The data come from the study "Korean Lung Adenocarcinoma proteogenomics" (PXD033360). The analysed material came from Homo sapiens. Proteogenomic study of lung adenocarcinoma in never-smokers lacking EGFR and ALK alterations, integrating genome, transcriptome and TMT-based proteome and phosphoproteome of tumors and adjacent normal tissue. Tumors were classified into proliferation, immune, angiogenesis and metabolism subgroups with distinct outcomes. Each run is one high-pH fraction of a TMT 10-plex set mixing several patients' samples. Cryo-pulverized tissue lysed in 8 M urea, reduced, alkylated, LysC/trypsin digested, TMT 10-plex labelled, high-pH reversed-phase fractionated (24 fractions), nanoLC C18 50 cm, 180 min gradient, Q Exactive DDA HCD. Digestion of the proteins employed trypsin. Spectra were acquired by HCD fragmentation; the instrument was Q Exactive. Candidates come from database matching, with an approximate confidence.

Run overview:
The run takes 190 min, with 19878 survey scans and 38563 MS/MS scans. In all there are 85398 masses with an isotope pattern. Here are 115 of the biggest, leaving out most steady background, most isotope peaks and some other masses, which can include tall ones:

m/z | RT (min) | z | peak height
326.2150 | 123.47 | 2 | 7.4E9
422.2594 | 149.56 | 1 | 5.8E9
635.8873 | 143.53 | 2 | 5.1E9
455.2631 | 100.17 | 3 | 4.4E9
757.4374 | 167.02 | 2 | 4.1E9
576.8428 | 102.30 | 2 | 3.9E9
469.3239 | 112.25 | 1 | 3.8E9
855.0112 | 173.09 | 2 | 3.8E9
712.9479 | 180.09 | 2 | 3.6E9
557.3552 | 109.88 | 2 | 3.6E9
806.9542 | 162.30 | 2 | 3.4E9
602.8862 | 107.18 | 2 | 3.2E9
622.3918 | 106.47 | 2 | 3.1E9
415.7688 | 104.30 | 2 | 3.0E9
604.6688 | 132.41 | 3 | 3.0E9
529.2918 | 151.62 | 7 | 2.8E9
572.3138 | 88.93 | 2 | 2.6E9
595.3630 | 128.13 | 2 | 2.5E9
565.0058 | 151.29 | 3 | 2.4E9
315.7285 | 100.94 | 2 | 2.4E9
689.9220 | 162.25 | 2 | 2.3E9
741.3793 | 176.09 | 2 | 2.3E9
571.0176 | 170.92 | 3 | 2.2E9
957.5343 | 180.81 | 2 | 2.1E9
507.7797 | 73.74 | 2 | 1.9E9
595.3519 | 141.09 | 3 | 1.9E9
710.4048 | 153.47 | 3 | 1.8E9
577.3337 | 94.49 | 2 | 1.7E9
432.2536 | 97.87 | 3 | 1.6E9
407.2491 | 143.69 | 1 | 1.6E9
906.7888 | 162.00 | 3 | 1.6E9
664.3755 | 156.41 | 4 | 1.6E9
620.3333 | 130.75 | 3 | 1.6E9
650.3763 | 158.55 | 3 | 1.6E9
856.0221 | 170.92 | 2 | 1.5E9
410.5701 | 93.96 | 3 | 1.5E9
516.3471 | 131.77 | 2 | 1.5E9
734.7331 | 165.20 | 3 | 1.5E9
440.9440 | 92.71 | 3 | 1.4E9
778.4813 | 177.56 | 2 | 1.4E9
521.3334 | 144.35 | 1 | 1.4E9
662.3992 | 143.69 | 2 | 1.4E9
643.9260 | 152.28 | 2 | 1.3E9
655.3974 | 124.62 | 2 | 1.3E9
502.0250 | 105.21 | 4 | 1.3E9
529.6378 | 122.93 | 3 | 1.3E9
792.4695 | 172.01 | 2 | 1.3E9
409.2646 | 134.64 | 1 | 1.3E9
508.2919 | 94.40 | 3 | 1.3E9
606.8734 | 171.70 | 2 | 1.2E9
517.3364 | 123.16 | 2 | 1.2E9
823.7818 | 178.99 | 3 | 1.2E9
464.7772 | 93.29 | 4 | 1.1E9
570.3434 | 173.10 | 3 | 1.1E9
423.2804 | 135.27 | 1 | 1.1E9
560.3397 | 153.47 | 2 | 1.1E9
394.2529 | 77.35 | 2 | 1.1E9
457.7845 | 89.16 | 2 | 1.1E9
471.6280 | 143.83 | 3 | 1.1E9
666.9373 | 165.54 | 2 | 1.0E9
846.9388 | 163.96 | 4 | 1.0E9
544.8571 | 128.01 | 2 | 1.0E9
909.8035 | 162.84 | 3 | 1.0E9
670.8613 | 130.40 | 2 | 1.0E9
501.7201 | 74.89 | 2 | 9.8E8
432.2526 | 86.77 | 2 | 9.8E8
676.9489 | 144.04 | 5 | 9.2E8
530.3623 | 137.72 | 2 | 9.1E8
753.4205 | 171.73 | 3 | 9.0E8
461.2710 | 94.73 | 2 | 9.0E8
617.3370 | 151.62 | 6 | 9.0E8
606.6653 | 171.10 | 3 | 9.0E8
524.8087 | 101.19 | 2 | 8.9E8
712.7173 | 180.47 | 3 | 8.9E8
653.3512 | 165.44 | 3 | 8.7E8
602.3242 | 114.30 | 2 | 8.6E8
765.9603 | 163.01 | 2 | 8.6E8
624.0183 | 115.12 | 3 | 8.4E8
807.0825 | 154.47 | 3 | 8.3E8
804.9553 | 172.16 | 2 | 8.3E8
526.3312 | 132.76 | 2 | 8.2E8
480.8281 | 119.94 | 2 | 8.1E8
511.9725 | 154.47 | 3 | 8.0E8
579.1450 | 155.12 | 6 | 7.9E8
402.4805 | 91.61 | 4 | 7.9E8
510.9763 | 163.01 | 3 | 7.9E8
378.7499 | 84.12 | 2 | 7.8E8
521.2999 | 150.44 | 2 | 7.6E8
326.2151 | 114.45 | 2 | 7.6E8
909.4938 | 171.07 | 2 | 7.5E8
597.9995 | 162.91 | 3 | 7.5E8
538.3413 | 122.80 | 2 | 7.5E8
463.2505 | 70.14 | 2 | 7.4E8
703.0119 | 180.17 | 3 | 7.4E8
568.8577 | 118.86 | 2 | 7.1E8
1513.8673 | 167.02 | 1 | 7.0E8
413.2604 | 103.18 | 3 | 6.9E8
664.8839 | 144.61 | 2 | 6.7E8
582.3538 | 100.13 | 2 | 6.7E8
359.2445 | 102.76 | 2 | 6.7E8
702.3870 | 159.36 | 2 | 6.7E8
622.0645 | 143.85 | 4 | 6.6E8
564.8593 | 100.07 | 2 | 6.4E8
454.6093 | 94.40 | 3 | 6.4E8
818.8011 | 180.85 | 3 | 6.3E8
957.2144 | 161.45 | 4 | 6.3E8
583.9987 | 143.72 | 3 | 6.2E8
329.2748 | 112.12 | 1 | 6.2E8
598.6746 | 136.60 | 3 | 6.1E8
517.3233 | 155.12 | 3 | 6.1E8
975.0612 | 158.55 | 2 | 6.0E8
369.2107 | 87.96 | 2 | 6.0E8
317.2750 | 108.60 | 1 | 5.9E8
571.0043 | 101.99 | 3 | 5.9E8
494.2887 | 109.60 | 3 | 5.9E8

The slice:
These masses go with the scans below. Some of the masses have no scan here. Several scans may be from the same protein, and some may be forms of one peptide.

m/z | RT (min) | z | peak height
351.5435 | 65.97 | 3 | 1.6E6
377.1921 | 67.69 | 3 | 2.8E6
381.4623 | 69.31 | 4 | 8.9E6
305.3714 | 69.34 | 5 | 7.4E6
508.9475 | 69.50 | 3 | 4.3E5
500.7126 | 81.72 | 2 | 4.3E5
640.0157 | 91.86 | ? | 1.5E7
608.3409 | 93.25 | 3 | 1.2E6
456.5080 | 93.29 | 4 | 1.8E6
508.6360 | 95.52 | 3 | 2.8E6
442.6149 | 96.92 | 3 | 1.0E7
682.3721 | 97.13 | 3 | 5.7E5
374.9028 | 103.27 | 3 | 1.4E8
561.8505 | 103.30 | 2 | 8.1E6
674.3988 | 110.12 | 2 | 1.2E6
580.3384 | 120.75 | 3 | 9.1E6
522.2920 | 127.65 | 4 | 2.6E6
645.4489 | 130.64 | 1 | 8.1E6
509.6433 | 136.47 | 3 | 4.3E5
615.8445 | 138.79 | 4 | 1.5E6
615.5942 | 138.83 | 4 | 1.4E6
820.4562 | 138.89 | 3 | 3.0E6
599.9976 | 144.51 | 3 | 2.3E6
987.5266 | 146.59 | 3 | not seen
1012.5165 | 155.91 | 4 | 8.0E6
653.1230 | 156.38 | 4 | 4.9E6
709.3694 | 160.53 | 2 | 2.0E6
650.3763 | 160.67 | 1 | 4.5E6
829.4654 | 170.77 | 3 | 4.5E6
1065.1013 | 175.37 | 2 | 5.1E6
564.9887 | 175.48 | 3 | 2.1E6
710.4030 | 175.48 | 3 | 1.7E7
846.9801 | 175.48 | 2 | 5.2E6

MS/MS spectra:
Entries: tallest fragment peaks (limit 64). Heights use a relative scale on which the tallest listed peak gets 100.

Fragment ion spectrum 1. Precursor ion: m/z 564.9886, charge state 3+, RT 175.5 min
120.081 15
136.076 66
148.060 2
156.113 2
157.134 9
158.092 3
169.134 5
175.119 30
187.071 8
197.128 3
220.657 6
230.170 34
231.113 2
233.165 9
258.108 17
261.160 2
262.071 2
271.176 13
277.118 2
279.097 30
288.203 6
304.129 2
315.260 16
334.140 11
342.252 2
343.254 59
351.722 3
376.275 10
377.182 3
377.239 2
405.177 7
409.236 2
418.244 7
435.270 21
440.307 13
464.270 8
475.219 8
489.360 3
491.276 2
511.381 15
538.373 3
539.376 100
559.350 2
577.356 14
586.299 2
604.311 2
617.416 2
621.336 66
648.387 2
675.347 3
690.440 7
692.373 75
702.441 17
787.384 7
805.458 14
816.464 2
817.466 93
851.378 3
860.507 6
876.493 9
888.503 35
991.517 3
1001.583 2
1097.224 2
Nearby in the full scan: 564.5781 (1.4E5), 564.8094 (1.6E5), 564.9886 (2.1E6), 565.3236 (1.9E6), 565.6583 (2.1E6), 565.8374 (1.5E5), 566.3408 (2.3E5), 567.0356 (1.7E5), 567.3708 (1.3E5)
ID: [TMT6plex]-LPVYDALAGEFIR
P(correct): 99%
Identified fragments: b3 539.376, b5 817.466, y6 692.373, y5 621.336, immonium Y 136.076, b1 343.254, b6 888.503, whole tag 230.170, y1 175.119, YD internal 279.097, y3 435.270, b4 702.441, AGE internal 258.108, a1 315.260, immonium F 120.081, a3 511.381, y7 805.458, y2-17 271.176, b2 440.307, GEF internal 334.140, y8 876.493, FI-28 internal 233.165, DA internal 187.071, PVYD internal 475.219, y3-17 418.244, AGEF internal 405.177, a6 860.507, y2 288.203, PV-28 internal 169.134, y9 991.517, y1-17 158.092, y6-17 675.347, PV internal 197.128, FI internal 261.160, b7 1001.583, EF internal 277.118, y5-17 604.311

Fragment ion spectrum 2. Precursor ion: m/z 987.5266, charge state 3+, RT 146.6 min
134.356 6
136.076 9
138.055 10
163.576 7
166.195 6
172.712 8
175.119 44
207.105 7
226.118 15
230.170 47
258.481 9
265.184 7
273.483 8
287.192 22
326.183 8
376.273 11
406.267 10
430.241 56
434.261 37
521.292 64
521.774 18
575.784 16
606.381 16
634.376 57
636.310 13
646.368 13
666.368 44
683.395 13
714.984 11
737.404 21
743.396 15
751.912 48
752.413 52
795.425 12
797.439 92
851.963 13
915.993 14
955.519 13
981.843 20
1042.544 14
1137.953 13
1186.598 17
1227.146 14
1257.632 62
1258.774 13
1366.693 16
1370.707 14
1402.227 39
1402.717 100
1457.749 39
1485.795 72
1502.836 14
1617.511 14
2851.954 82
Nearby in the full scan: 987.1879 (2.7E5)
ID: [TMT6plex]-GFSLYTGSSGALSPGGPQAQIAPRPASR at M+1
P(correct): 99%
Identified fragments: b5 797.439, y15-17 1485.795, b3 521.292, b11 1257.632, b4 634.376, y4 430.241, y15(2+) M+1 752.413, y15(2+) 751.912, whole tag 230.170, y1 175.119, y6-17 666.368, b13 1457.749, b2 434.261, b1 287.192, y7-17 737.404, b10 1186.598, a4 606.381, y15-17(2+) 743.396, PQ internal 226.118, b8 1042.544, y15 1502.836, b12 1370.707, y19(2+) 915.993, y12(2+) 646.368, y17(2+) 851.963, b7 955.519, y6 683.395, y16(2+) 795.425, a2 406.267, immonium Y 136.076

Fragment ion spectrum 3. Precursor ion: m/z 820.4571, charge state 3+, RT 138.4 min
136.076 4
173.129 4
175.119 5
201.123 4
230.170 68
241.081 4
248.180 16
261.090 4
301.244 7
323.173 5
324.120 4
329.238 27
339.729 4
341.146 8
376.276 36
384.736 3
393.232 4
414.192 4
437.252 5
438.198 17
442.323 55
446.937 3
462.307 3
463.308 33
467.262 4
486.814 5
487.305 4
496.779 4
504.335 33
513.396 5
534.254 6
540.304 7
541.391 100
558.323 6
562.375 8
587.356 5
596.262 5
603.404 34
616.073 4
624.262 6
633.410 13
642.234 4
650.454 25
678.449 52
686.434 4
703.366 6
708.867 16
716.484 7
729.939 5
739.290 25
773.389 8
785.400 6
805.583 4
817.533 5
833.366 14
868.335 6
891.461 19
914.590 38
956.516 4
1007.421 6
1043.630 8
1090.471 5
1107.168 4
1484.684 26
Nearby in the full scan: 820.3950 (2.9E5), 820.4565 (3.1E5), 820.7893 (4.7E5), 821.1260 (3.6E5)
ID: [TMT6plex]-VLVHPPQDGEDEPTLVQK[TMT6plex]
P(correct): 99%
Identified fragments: b3 541.391, whole tag 230.170, b2 442.323, b4 678.449, y6 914.590, y1 376.276, y3 603.404, y2 504.335, b1 329.238, a4 650.454, y14(2+) 891.461, PPQD internal 438.198, b11(2+) 708.867, y7 1043.630, b12(2+) 773.389, PQD internal 341.146, y4 716.484, a1 301.244, PPQDGE internal 624.262, b8(2+) 558.323, y12-18(2+) 785.400, a3 513.396, y5 817.533, PPQ internal 323.173, b4(2+) 339.729, y2-17 487.305, PQDGED internal 642.234

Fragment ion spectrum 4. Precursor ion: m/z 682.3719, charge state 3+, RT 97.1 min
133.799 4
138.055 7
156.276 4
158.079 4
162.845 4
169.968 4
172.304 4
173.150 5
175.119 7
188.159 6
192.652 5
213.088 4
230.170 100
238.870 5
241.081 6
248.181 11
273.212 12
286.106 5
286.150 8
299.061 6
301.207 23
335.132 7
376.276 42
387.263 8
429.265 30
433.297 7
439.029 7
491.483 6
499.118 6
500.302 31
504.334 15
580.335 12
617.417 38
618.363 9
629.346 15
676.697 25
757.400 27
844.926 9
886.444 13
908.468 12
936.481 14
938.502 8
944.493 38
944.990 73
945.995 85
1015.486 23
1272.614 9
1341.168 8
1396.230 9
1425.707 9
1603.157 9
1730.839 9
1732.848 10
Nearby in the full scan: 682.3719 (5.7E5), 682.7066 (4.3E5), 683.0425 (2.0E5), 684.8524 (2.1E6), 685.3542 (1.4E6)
ID: [TMT6plex]-AQAEQEEQERLQK[TMT6plex]
P(correct): 99%
Identified fragments: whole tag 230.170, y1 376.276, y3 617.417, b3 500.302, b2 429.265, b5 757.400, precursor-17(3+) 676.697, b1 301.207, b7 1015.486, y2 504.334, b4 629.346, b6 886.444, a1 273.212, y7(2+) 580.335, y4(2+) 387.263

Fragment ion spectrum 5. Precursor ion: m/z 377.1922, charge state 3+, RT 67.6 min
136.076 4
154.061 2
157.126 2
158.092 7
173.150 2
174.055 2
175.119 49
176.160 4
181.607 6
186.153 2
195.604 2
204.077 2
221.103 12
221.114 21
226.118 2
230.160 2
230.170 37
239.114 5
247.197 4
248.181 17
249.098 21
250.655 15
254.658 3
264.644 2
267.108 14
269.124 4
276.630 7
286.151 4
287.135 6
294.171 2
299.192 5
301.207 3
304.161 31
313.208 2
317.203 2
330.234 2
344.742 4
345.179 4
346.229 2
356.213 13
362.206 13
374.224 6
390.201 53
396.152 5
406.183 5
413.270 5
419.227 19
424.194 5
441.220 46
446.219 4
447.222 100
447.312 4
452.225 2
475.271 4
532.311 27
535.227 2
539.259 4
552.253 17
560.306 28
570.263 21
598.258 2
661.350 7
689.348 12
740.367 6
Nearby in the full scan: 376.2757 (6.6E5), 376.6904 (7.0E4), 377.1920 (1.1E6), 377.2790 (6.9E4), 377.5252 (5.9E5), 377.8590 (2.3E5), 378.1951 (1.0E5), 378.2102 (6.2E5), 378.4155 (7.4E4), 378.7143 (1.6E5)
ID: [TMT6plex]-C[Carbamidomethyl]GLEHER
P(correct): 99%
Identified fragments: b2 447.222, b1 390.201, y1 175.119, y3 441.220, whole tag 230.170, y2 304.161, b3 560.306, a3 532.311, y3(2+) 221.114, y4 570.263, EH-18 internal 249.098, a2 419.227, y4-18 552.253, EH internal 267.108, a1 362.206, b4 689.348, y1-17 158.092, y4-18(2+) 276.630, a4 661.350, y2-17 287.135, y6 740.367, EH-28 internal 239.114, y3-17 424.194, EHE internal 396.152, y2-18 286.151

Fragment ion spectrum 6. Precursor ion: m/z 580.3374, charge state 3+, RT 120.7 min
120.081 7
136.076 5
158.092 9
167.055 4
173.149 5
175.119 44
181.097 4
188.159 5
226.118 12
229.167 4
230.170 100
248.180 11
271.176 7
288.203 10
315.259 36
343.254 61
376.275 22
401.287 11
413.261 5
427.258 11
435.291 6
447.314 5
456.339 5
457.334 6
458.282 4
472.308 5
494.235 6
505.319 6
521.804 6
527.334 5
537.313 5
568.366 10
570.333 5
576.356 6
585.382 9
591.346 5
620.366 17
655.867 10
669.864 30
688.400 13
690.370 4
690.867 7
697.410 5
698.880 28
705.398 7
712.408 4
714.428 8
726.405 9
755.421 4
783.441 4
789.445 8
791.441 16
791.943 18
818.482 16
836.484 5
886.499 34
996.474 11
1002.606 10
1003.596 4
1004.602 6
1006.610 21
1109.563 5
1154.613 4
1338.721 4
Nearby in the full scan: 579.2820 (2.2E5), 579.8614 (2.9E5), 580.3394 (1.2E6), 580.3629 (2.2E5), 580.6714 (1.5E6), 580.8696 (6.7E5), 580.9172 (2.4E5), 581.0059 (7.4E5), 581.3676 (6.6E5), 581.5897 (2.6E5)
ID: [TMT6plex]-IPQERPTSAELLR
P(correct): 99%
Identified fragments: whole tag 230.170, b1 343.254, y1 175.119, a1 315.259, y8 886.499, b10(2+) 669.864, y12(2+) 698.880, y6 688.400, PQ internal 226.118, b5(2+) 427.258, y3 401.287, y2 288.203, b3 568.366, b11(2+) 726.405, y1-17 158.092, y7 789.445, y2-17 271.176, y12-17(2+) M+1 690.867, y9(2+) 521.804, b5-17 836.484, b4 697.410, y12-17(2+) 690.370, b10 1338.721, y10-17 1154.613

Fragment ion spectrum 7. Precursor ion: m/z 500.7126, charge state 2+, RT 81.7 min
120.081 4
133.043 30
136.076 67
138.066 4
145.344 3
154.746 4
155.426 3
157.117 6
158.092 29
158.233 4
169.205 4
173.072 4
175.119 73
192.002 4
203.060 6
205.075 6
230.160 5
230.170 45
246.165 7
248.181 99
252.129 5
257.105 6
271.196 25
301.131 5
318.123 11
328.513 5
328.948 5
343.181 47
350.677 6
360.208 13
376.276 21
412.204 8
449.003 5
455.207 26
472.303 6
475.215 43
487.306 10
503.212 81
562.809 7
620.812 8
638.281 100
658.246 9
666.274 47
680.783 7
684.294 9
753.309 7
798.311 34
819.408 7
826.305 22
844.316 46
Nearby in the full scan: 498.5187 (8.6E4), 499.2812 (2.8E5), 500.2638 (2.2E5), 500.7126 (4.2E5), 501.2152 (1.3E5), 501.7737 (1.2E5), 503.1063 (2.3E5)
ID: no confident match

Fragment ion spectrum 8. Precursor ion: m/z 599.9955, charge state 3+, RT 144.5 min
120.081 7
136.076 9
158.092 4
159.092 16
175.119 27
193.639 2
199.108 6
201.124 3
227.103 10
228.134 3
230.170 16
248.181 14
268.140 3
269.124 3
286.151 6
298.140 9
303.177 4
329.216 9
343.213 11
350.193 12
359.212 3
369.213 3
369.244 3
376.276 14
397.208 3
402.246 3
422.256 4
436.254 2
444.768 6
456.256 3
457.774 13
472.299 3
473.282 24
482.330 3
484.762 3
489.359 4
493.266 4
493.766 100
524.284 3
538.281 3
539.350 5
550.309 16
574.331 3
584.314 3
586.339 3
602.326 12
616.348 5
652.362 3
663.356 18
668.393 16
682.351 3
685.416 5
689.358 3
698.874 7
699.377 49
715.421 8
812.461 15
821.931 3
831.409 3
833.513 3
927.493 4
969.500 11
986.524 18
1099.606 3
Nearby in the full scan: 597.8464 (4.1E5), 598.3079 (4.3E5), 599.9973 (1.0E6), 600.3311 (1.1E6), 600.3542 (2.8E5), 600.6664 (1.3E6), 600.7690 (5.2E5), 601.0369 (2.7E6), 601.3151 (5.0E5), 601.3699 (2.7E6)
ID: [TMT6plex]-RLGEWDLPEAVQR
P(correct): 99%
Identified fragments: b6(2+) 493.766, y6 699.377, y1 175.119, y4 473.282, b6 986.524, b9(2+) 663.356, whole tag 230.170, immonium W 159.092, b4-17 668.393, b7(2+) 550.309, y7 812.461, y5 602.326, y6(2+) 350.193, b4(2+) 343.213, b6-17 969.500, PE internal 227.103, PEA internal 298.140, b10(2+) 698.874, PE-28 internal 199.108, y2-17 286.151, b4 685.416, b3-17 539.350, y8 927.493, y2 303.177, y1-17 158.092, VQ internal 228.134, b7 1099.606, y5-18 584.314, y3 402.246, PEAV internal 397.208, b6-18(2+) 484.762, b2-17 482.330, y4-17 456.256, y6-17 682.351, b5(2+) 436.254, b1(2+) 193.639

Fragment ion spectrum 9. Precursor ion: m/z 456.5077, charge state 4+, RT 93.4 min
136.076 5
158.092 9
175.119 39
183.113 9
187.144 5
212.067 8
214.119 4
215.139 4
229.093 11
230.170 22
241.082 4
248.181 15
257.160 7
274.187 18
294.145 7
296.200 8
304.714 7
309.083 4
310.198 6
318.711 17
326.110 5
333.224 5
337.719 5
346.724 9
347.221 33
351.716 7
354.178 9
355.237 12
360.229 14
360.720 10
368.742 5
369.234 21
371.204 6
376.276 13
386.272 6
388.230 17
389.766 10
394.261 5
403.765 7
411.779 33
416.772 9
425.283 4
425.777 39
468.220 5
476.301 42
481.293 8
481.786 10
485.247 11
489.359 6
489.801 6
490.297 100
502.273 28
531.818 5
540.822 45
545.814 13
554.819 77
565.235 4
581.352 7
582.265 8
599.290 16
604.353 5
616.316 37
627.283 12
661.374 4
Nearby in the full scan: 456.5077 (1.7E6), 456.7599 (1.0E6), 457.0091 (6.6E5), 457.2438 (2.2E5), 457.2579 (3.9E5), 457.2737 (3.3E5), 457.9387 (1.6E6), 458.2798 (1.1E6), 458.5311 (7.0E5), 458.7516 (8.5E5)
ID: [TMT6plex]-RLHTLEEVNNNVR
P(correct): 99%
Identified fragments: b6(2+) 490.297, b7(2+) 554.819, y1 175.119, b5(2+) 425.777, y5 616.316, y4 502.273, whole tag 230.170, b4(2+) 369.234, y2 274.187, y3 388.230, b3(2+) 318.711, y5-17 599.290, b4-18(2+) 360.229, b7-18(2+) 545.814, y4-17 485.247, NN internal 229.093, b4-17(2+) 360.720, b6-17(2+) 481.786, b5-18(2+) 416.772, y1-17 158.092, b6-18(2+) 481.293, y2-17 257.160, b1 386.272, y3-17 371.204, b3-17(2+) 310.198, b8(2+) 604.353, TL-28 internal 187.144, b9(2+) 661.374, VN internal 214.119, TL internal 215.139

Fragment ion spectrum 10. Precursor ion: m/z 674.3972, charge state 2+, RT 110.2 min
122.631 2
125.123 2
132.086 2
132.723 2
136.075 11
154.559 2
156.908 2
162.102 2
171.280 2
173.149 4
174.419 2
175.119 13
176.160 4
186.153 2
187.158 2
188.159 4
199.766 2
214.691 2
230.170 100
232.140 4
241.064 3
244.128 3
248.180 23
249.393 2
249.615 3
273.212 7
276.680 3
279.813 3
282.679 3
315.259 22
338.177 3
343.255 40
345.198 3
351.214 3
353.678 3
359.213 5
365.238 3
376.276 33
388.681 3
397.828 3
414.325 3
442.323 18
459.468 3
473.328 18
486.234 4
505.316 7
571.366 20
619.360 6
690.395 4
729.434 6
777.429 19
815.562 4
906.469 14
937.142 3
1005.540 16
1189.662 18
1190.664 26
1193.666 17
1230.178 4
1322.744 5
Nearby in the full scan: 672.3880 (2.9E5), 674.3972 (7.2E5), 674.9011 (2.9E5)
ID: [TMT6plex]-LVESANEK[TMT6plex]
P(correct): 99%
Identified fragments: whole tag 230.170, b1 343.255, y1 376.276, a1 315.259, b3 571.366, y5 777.429, b2 442.323, y7 1005.540, y6 906.469, y2 505.316, b5 729.434, y3 619.360, y4 690.395, a2 414.325

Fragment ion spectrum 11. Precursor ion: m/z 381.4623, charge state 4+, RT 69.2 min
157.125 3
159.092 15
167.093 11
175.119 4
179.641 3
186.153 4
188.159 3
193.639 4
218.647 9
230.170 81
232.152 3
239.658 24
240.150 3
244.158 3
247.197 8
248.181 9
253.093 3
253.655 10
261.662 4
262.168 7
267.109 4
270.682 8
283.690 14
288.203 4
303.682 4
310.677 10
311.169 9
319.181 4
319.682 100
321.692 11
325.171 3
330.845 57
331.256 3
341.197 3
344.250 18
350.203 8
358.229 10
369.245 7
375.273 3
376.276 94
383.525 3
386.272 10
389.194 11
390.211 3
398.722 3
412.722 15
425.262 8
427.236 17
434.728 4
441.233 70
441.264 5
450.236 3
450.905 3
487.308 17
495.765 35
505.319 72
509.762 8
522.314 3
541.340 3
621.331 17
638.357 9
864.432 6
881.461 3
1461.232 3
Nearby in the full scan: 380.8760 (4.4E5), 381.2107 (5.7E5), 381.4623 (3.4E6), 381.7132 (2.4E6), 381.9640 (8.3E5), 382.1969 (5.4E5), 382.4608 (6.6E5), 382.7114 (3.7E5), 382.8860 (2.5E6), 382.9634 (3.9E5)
ID: [TMT6plex]-RHDWGHEK[TMT6plex]
P(correct): 99%
Identified fragments: b3(2+) 319.682, y1 376.276, whole tag 230.170, y2 505.319, b5(2+) 441.233, b3-17 621.331, y2-18 487.308, b4(2+) 412.722, immonium W 159.092, y3(2+) 321.692, b1 386.272, b3-18(2+) 310.677, b2-17(2+) 253.655, b3 638.357, b3-17(2+) 311.169, b6(2+) 509.762, y4(2+) 350.203, b2(2+) 262.168, b5-17 864.432, HE internal 267.109, y5-17(2+) 434.728, b1(2+) 193.639, HD internal 253.093, b5 881.461, y2-18(2+) 244.158, y4-18(2+) 341.197

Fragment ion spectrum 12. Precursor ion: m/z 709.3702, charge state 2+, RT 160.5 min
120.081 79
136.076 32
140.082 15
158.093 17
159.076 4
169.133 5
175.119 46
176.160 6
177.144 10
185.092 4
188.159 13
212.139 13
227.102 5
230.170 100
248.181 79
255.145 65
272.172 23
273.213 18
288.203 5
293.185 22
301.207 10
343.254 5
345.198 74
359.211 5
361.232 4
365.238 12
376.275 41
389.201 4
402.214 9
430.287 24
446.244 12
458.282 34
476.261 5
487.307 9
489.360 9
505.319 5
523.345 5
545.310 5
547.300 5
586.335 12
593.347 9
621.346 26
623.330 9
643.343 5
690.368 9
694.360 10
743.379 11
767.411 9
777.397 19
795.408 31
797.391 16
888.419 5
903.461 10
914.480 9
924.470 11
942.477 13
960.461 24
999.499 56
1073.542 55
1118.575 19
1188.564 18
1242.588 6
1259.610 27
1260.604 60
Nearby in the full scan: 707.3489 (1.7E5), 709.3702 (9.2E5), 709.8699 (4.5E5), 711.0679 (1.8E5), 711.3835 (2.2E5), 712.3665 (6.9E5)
ID: [TMT6plex]-DIYSSFGFPR
P(correct): 99%
Identified fragments: whole tag 230.170, immonium F 120.081, b1 345.198, y2-17 255.145, b7 999.499, y9 1073.542, y1 175.119, b2 458.282, immonium Y 136.076, b5 795.408, b3 621.346, y8 960.461, a2 430.287, y2 272.172, b5-18 777.397, y1-17 158.093, y7 797.391, b6 942.477, b6-18 924.470, y5 623.330, a5 767.411, a6 914.480, y3-17 402.214, b4-18 690.368, a3 593.347, y4 476.261

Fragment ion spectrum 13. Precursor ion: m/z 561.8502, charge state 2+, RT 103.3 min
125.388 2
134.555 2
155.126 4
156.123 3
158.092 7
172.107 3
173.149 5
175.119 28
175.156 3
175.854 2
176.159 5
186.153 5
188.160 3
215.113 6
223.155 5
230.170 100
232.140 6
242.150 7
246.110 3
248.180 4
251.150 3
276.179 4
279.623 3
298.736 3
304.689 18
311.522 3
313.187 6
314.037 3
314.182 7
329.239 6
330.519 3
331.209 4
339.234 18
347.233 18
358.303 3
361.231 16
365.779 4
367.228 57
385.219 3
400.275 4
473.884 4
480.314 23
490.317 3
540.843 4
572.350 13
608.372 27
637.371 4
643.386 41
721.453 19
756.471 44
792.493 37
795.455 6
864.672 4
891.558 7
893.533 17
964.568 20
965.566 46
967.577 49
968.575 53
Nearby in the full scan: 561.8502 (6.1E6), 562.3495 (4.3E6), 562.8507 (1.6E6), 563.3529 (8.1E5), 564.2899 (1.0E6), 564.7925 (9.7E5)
ID: [TMT6plex]-HLAGLAVGR
P(correct): 99%
Identified fragments: whole tag 230.170, b1 367.228, y8 756.471, y7 643.386, b6 792.493, y1 175.119, b4 608.372, b2 480.314, b5 721.453, a1 339.234, b4(2+) 304.689, b5(2+) 361.231, y6 572.350, LAG internal 242.150, y1-17 158.092, b7 891.558, y3-17 314.182, y2-17 215.113, AGLA internal 313.187, y2 232.140, y3 331.209, y4-17 385.219

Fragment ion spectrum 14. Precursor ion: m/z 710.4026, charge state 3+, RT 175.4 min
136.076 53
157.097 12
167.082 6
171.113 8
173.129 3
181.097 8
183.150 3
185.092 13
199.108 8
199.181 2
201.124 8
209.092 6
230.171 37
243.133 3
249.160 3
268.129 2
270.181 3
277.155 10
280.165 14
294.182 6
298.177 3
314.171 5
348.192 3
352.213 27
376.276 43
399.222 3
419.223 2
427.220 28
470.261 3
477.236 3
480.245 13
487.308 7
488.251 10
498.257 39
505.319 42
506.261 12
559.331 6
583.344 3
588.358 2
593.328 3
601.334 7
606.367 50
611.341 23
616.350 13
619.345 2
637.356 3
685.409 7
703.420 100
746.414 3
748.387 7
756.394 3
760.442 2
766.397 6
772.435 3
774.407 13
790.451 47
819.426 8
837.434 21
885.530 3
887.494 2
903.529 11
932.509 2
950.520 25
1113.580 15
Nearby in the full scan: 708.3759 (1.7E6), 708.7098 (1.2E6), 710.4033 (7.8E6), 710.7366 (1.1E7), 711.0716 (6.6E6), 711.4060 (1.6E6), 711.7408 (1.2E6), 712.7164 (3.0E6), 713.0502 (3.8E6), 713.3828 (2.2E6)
ID: EPIPSLEAIYLLSPTEK[TMT6plex]
P(correct): 99%
Identified fragments: y4 703.420, immonium Y 136.076, y3 606.367, y5 790.451, y1 376.276, y2 505.319, PSLEA internal 498.257, whole tag 230.171, PSLE internal 427.220, y4(2+) 352.213, b9 950.520, PSLEAI internal 611.341, b8 837.434, b10 1113.580, IPS-18 internal 280.165, PS internal 185.092, PS-28 internal 157.097, b5-18 506.261, y6 903.529, IY internal 277.155, a2 199.108, b8-18 819.426, SL internal 201.124, y2-18 487.308, y4-18 685.409, b7-18 748.387, PS-18 internal 167.082, b2-18 209.092, b7 766.397, LEA internal 314.171, AIY internal 348.192, IY-28 internal 249.160, LE internal 243.133, b6 637.356, y6-18 885.530, SL-28 internal 173.129, y5-18 772.435, EAIY internal 477.236, IPS internal 298.177, LSPT internal 399.222, b9-18 932.509, b6-18 619.345, y3-18 588.358

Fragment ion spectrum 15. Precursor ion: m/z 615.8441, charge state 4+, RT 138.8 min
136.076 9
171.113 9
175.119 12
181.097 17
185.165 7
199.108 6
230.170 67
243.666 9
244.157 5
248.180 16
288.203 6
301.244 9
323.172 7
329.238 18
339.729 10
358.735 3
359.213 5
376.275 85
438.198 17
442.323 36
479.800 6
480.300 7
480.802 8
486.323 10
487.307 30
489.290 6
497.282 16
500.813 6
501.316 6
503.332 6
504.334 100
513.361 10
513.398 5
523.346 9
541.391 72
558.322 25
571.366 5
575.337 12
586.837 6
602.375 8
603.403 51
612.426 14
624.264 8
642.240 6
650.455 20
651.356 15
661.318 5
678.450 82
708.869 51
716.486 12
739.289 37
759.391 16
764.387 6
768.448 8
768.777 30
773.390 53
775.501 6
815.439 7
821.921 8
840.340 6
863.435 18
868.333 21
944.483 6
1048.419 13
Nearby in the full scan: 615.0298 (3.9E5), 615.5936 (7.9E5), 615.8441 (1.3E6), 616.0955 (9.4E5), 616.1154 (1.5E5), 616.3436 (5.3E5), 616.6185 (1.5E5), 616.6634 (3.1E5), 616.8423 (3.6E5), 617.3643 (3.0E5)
ID: [TMT6plex]-VLVHPPQDGEDEPTLVQK[TMT6plex] at M+1
P(correct): 99%
Identified fragments: y2 504.334, y1 376.275, b4 678.450, b3 541.391, whole tag 230.170, b12(2+) 773.390, y3 603.403, b11(2+) 708.869, b2 442.323, y2-17 487.307, b8(2+) 558.322, a4 650.455, b14-18(2+) 863.435, b1 329.238, PT-18 internal 181.097, PPQD internal 438.198, b10(2+) 651.356, y4 716.486, y2-18 486.323, b4(2+) 339.729, a1 301.244, PT-28 internal 171.113, b13(2+) 821.921, PPQDGE internal 624.264, PPQ internal 323.172, b7(2+) M+1 501.316, b9(2+) 586.837, b7(2+) 500.813, b5 775.501, b12-18(2+) 764.387, PT internal 199.108, PQDGED internal 642.240, y2-17(2+) 244.157, a3 513.398

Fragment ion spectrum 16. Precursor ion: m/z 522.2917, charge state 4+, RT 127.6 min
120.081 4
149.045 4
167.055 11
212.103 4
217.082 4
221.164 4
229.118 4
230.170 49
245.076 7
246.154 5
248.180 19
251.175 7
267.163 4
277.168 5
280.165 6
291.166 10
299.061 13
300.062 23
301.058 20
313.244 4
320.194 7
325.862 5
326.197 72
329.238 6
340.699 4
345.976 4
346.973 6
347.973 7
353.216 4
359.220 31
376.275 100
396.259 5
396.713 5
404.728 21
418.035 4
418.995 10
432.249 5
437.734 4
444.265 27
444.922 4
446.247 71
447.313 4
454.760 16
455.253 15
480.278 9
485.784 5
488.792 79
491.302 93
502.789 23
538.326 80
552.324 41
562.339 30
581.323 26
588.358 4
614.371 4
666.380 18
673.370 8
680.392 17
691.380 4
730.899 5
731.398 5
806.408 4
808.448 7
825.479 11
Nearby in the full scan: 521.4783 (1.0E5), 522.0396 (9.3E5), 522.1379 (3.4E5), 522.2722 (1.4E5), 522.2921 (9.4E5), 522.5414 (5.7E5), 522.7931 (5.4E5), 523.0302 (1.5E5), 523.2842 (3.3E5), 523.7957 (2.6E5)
ID: [TMT6plex]-VDHVQM[Oxidation]IVLDEADK[TMT6plex]
P(correct): 90%
Identified fragments: y1 376.275, y2 491.302, whole tag 230.170, y3 562.339, b2 444.265, b3 581.323, b5(2+) 404.728, b4 680.392, b3(2+) 291.166, y4-18 673.370, b5 808.448, b1 329.238, y2(2+) 246.154, y5 806.408, y4 691.380, b4(2+) 340.699

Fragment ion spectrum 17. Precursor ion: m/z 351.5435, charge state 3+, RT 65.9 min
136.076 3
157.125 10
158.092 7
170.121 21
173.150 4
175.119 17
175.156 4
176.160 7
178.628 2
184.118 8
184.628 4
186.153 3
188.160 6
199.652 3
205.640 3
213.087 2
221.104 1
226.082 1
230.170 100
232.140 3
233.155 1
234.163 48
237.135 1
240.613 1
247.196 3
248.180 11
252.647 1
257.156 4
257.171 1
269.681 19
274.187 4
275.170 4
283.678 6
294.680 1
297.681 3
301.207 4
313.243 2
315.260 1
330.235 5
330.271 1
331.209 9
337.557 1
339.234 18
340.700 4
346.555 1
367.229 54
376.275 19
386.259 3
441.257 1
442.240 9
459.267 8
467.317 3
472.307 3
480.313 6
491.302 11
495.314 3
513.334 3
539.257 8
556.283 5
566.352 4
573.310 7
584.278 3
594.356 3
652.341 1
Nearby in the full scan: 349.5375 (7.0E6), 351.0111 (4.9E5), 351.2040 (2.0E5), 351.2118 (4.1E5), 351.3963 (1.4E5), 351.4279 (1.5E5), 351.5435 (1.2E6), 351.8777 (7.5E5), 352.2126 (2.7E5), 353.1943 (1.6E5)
ID: [TMT6plex]-HLNQGVR
P(correct): 80%
Identified fragments: whole tag 230.170, b1 367.229, a1 339.234, y1 175.119, y3 331.209, y4-17 442.240, y4 459.267, b1(2+) 184.118, y1-17 158.092, y5 573.310, b2 480.313, y5-17 556.283, y2 274.187, b3(2+) 297.681, b3 594.356, y4-18 441.257

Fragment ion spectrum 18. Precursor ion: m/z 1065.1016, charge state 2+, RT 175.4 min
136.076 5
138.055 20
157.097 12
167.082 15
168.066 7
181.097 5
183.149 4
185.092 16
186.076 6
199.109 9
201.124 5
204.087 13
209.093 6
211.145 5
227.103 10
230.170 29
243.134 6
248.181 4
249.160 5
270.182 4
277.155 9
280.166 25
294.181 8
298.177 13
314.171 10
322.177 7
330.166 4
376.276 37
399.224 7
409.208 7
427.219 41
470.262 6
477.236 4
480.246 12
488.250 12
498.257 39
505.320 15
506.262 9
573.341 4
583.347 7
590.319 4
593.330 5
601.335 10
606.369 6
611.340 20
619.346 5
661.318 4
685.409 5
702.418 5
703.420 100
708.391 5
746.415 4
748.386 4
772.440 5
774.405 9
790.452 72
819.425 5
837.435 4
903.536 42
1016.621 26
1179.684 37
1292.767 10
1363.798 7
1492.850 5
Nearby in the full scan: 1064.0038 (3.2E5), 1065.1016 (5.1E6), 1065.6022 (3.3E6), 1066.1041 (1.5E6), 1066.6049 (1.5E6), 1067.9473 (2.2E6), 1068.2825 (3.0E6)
The same neutral mass as scan 14, at another charge and at about the same time. Shared peaks include that scan's b8, y1, y2, y3, y4, y5 and y6.
ID: EPIPSLEAIYLLSPTEK[TMT6plex]
P(correct): 95%
Also possible: EPISPLEAIYLLSPTEK[TMT6plex] (prob. 5%)
Two adjacent residues could be the other way round.
Identified fragments for the first candidate: y4 703.420, y5 790.452, y6 903.536, PSLE internal 427.219, PSLEA internal 498.257, y1 376.276, y8 1179.684, whole tag 230.170, y7 1016.621, IPS-18 internal 280.166, PSLEAI internal 611.340, PS internal 185.092, y2 505.320, PS-18 internal 167.082, IPS internal 298.177, PS-28 internal 157.097, b2 227.103, LEA internal 314.171, y9 1292.767, a2 199.109, b5-18 506.262, IY internal 277.155, LSPT internal 399.224, b3-18 322.177, y10 1363.798, b2-18 209.093, y3 606.369, LE internal 243.134, immonium Y 136.076, y4-18 685.409, SL internal 201.124, b8-18 819.425, b6-18 619.346, IY-28 internal 249.160, y11 1492.850, y5-18 772.440, PI internal 211.145, EAIY internal 477.236, PI-28 internal 183.149, SLE internal 330.166, b8 837.435, b7-18 748.386

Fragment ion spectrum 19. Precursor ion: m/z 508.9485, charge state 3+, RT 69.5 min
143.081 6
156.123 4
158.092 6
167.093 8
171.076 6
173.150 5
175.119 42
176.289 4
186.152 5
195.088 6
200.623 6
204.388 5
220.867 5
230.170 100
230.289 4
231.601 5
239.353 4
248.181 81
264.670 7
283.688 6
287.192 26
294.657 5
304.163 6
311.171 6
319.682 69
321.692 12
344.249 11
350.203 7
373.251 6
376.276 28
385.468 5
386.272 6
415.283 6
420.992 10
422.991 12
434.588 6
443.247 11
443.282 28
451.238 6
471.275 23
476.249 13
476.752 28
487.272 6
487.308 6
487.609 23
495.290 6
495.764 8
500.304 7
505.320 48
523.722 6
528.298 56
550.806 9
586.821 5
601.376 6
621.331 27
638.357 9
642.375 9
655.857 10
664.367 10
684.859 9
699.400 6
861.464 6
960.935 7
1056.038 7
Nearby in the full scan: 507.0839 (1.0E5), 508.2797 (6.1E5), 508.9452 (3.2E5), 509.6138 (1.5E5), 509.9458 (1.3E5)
ID: [TMT6plex]-RHDWGHEK[TMT6plex] at M+2
P(correct): 99%
Identified fragments: whole tag 230.170, b3(2+) 319.682, y2 505.320, y1 376.276, b3-17 621.331, y3(2+) 321.692, y5(2+) 443.247, y3 642.375, b3 638.357, y4(2+) 350.203, y4 699.400, y2-18 487.308, b3-17(2+) 311.171, b1 386.272

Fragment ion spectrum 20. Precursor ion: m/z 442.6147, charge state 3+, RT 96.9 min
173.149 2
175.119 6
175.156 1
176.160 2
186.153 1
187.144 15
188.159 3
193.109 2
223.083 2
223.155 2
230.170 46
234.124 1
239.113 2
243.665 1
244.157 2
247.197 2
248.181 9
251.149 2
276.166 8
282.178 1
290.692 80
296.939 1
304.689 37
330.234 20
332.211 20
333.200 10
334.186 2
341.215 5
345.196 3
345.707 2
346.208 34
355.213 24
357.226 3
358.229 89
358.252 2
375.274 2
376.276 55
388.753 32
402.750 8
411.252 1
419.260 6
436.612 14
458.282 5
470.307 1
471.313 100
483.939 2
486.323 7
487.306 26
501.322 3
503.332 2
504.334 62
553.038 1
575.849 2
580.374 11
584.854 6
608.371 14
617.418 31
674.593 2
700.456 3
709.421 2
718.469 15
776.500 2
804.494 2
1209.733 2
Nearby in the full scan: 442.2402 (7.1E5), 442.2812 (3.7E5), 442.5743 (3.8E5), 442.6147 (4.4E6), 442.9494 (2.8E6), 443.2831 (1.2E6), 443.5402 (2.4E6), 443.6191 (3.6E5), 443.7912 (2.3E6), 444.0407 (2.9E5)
ID: [TMT6plex]-QLHTLQK[TMT6plex]
P(correct): 99%
Identified fragments: b2 471.313, b1 358.229, y2 504.334, y1 376.276, whole tag 230.170, b3(2+) 304.689, b4-18(2+) 346.208, y3 617.418, y2-17 487.306, b4(2+) 355.213, a1 330.234, y4 718.469, precursor-18(3+) 436.612, b3 608.371, a3 580.374, b5-18(2+) 402.750, y2-18 486.323, y5-18(2+) 419.260, y4-18 700.456, HT internal 239.113, y2-17(2+) 244.157, b5-18 804.494, LH internal 251.149, b4 709.421, LH-28 internal 223.155

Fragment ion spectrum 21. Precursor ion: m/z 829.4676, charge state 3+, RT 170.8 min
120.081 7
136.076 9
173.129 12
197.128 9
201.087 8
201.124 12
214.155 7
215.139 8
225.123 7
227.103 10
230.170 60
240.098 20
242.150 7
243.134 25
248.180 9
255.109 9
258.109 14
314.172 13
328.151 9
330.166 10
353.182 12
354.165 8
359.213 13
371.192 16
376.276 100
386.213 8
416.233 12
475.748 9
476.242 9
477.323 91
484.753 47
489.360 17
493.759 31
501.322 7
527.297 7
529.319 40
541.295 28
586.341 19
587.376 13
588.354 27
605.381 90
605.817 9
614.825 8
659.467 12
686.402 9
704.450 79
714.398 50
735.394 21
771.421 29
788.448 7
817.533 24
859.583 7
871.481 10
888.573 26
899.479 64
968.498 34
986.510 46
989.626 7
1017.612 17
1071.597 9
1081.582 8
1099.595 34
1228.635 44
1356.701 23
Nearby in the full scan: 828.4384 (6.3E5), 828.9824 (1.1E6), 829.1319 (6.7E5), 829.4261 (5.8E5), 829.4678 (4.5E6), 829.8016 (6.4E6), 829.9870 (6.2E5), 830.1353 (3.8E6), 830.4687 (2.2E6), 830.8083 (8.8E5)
ID: [TMT6plex]-EGLGQGQSLEQLEALVQTK[TMT6plex]
P(correct): 99%
Identified fragments: y1 376.276, y2 477.323, y3 605.381, y4 704.450, b7 899.479, whole tag 230.170, b5 714.398, b8 986.510, b10 1228.635, b3 529.319, b8-18 968.498, b9 1099.595, b6 771.421, y3-17 588.354, y6 888.573, LE internal 243.134, y5 817.533, b11 1356.701, EQ-18 internal 240.098, b4 586.341, y7 1017.612, LEQ internal 371.192, EQ internal 258.109, b1 359.213, y3-18 587.376, LEA internal 314.172, LEQ-18 internal 353.182, b2 416.233, SL-28 internal 173.129, SL internal 201.124, a7 871.481, SLE internal 330.166, a5 686.402, a9 1071.597, EA internal 201.087, b9-18 1081.582, LE-28 internal 215.139, QL internal 242.150, QL-28 internal 214.155, LE-18 internal 225.123, a3 501.322

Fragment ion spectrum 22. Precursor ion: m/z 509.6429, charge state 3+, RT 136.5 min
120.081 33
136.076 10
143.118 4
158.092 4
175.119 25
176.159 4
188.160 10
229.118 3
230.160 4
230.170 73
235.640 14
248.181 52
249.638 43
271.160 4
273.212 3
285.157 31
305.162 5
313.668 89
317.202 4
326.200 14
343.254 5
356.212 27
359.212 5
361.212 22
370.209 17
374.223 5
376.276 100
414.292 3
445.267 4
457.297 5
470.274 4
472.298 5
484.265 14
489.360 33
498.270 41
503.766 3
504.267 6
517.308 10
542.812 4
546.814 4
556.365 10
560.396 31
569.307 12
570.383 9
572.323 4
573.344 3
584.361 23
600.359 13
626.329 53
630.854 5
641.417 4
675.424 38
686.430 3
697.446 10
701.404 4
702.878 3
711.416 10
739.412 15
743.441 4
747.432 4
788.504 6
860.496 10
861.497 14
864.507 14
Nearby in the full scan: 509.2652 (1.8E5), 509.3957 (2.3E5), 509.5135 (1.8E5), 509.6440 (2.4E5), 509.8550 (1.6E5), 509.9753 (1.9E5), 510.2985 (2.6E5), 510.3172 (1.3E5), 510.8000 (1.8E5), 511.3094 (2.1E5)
ID: [TMT6plex]-MHAGLIDAIK[TMT6plex]
P(correct): 99%
Identified fragments: y1 376.276, b4(2+) 313.668, whole tag 230.170, b4 626.329, b2(2+) 249.638, b2 498.270, y4 675.424, y2 489.360, b3(2+) 285.157, y3 560.396, b1 361.212, b5(2+) 370.209, b5 739.412, b7(2+) 484.265, b3 569.307, a5 711.416, y5 788.504, a2 470.274, ID internal 229.118

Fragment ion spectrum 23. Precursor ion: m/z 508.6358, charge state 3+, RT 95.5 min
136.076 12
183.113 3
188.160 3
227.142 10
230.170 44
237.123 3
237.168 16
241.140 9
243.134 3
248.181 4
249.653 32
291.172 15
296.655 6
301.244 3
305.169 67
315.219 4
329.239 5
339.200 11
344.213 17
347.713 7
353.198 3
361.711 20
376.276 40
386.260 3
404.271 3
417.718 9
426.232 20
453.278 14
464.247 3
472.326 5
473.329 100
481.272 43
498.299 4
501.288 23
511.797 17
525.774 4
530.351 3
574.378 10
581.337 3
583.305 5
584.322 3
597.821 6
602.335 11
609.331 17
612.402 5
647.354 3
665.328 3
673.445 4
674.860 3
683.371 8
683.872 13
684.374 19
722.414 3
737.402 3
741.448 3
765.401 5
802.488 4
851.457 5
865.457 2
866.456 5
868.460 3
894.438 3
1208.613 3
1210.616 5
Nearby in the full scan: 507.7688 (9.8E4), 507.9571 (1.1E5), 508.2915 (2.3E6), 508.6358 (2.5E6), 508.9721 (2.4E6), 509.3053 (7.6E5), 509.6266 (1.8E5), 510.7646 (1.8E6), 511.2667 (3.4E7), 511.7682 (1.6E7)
ID: [TMT6plex]-NHQLEVTPK[TMT6plex]
P(correct): 99%
Identified fragments: y2 473.329, b3(2+) 305.169, whole tag 230.170, b2 481.272, y1 376.276, b5(2+) 426.232, b4(2+) 361.711, b3 609.331, b1 344.213, y2(2+) 237.168, a2 453.278, y3 574.378, b2(2+) 241.140, b5-17(2+) 417.718, b3-17(2+) 296.655, b5 851.457, y4 673.445, y5 802.488, LE internal 243.134, b4-17(2+) 353.198, a3 581.337, b4 722.414, b2-17 464.247
Likely co-fragmented peptide: [TMT6plex]-VGDTYERPK[TMT6plex] (3+, m/z 508.29): b2 386.260, b3 501.288, b4 602.335, b5 765.401, b6 894.438

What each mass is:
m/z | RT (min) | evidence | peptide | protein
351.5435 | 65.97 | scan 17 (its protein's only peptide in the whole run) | [TMT6plex]-HLNQGVR (uncertain) | EPHA4, if the peptide is right (rests on one peptide)
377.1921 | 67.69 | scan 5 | [TMT6plex]-C[Carbamidomethyl]GLEHER | CCDC9
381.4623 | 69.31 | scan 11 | [TMT6plex]-RHDWGHEK[TMT6plex] | KNG1
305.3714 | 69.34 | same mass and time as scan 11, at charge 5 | [TMT6plex]-RHDWGHEK[TMT6plex] | KNG1
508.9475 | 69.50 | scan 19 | [TMT6plex]-RHDWGHEK[TMT6plex] at M+2 | KNG1
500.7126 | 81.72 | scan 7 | unknown | -
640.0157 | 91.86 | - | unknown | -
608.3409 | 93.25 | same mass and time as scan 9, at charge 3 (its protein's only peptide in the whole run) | [TMT6plex]-RLHTLEEVNNNVR | GGA3 (rests on one peptide)
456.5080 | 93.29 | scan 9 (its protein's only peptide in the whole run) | [TMT6plex]-RLHTLEEVNNNVR | GGA3 (rests on one peptide)
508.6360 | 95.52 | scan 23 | [TMT6plex]-NHQLEVTPK[TMT6plex] | TAOK3
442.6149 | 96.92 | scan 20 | [TMT6plex]-QLHTLQK[TMT6plex] | TAOK3
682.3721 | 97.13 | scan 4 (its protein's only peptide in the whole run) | [TMT6plex]-AQAEQEEQERLQK[TMT6plex] | MAP7D1 (rests on one peptide)
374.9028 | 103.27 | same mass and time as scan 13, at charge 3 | [TMT6plex]-HLAGLAVGR | EMILIN1
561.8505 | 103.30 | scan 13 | [TMT6plex]-HLAGLAVGR | EMILIN1
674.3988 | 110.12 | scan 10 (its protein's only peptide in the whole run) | [TMT6plex]-LVESANEK[TMT6plex] | KMT2D (rests on one peptide)
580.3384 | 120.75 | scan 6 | [TMT6plex]-IPQERPTSAELLR | TAOK3
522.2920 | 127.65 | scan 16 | [TMT6plex]-VDHVQM[Oxidation]IVLDEADK[TMT6plex] | DDX6
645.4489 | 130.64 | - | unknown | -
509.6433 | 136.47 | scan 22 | [TMT6plex]-MHAGLIDAIK[TMT6plex] | TOR1A
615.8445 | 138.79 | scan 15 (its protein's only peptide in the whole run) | [TMT6plex]-VLVHPPQDGEDEPTLVQK[TMT6plex] at M+1 | CLPP (rests on one peptide)
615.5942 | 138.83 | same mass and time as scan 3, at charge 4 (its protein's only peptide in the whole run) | [TMT6plex]-VLVHPPQDGEDEPTLVQK[TMT6plex] | CLPP (rests on one peptide)
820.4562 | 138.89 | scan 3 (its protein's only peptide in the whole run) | [TMT6plex]-VLVHPPQDGEDEPTLVQK[TMT6plex] | CLPP (rests on one peptide)
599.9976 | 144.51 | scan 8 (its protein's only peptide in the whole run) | [TMT6plex]-RLGEWDLPEAVQR | TARS2 (rests on one peptide)
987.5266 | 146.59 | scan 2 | [TMT6plex]-GFSLYTGSSGALSPGGPQAQIAPRPASR at M+1 | EMILIN1
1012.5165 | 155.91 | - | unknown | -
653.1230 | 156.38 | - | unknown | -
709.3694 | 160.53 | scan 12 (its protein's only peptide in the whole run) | [TMT6plex]-DIYSSFGFPR | MMP1 (rests on one peptide)
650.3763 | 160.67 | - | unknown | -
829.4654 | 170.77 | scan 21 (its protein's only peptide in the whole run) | [TMT6plex]-EGLGQGQSLEQLEALVQTK[TMT6plex] | HOMER3 (rests on one peptide)
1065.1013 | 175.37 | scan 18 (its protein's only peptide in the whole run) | EPIPSLEAIYLLSPTEK[TMT6plex] | STXBP2 (rests on one peptide)
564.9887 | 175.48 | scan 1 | [TMT6plex]-LPVYDALAGEFIR | ERP29
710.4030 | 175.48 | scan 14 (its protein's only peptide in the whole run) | EPIPSLEAIYLLSPTEK[TMT6plex] | STXBP2 (rests on one peptide)
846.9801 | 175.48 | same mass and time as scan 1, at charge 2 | [TMT6plex]-LPVYDALAGEFIR | ERP29

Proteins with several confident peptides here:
- Scans 2 and 13: 2 peptides of EMILIN-1 (EMILIN1, Q9Y6C2). These scans cover residues 28-55 and 339-347 of its 1016 residues.
- Scans 6, 20 and 23: 3 peptides of Serine/threonine-protein kinase TAO3 (TAOK3, Q9H2K8). These scans cover residues 261-273, 663-669 and 739-747 of its 898 residues.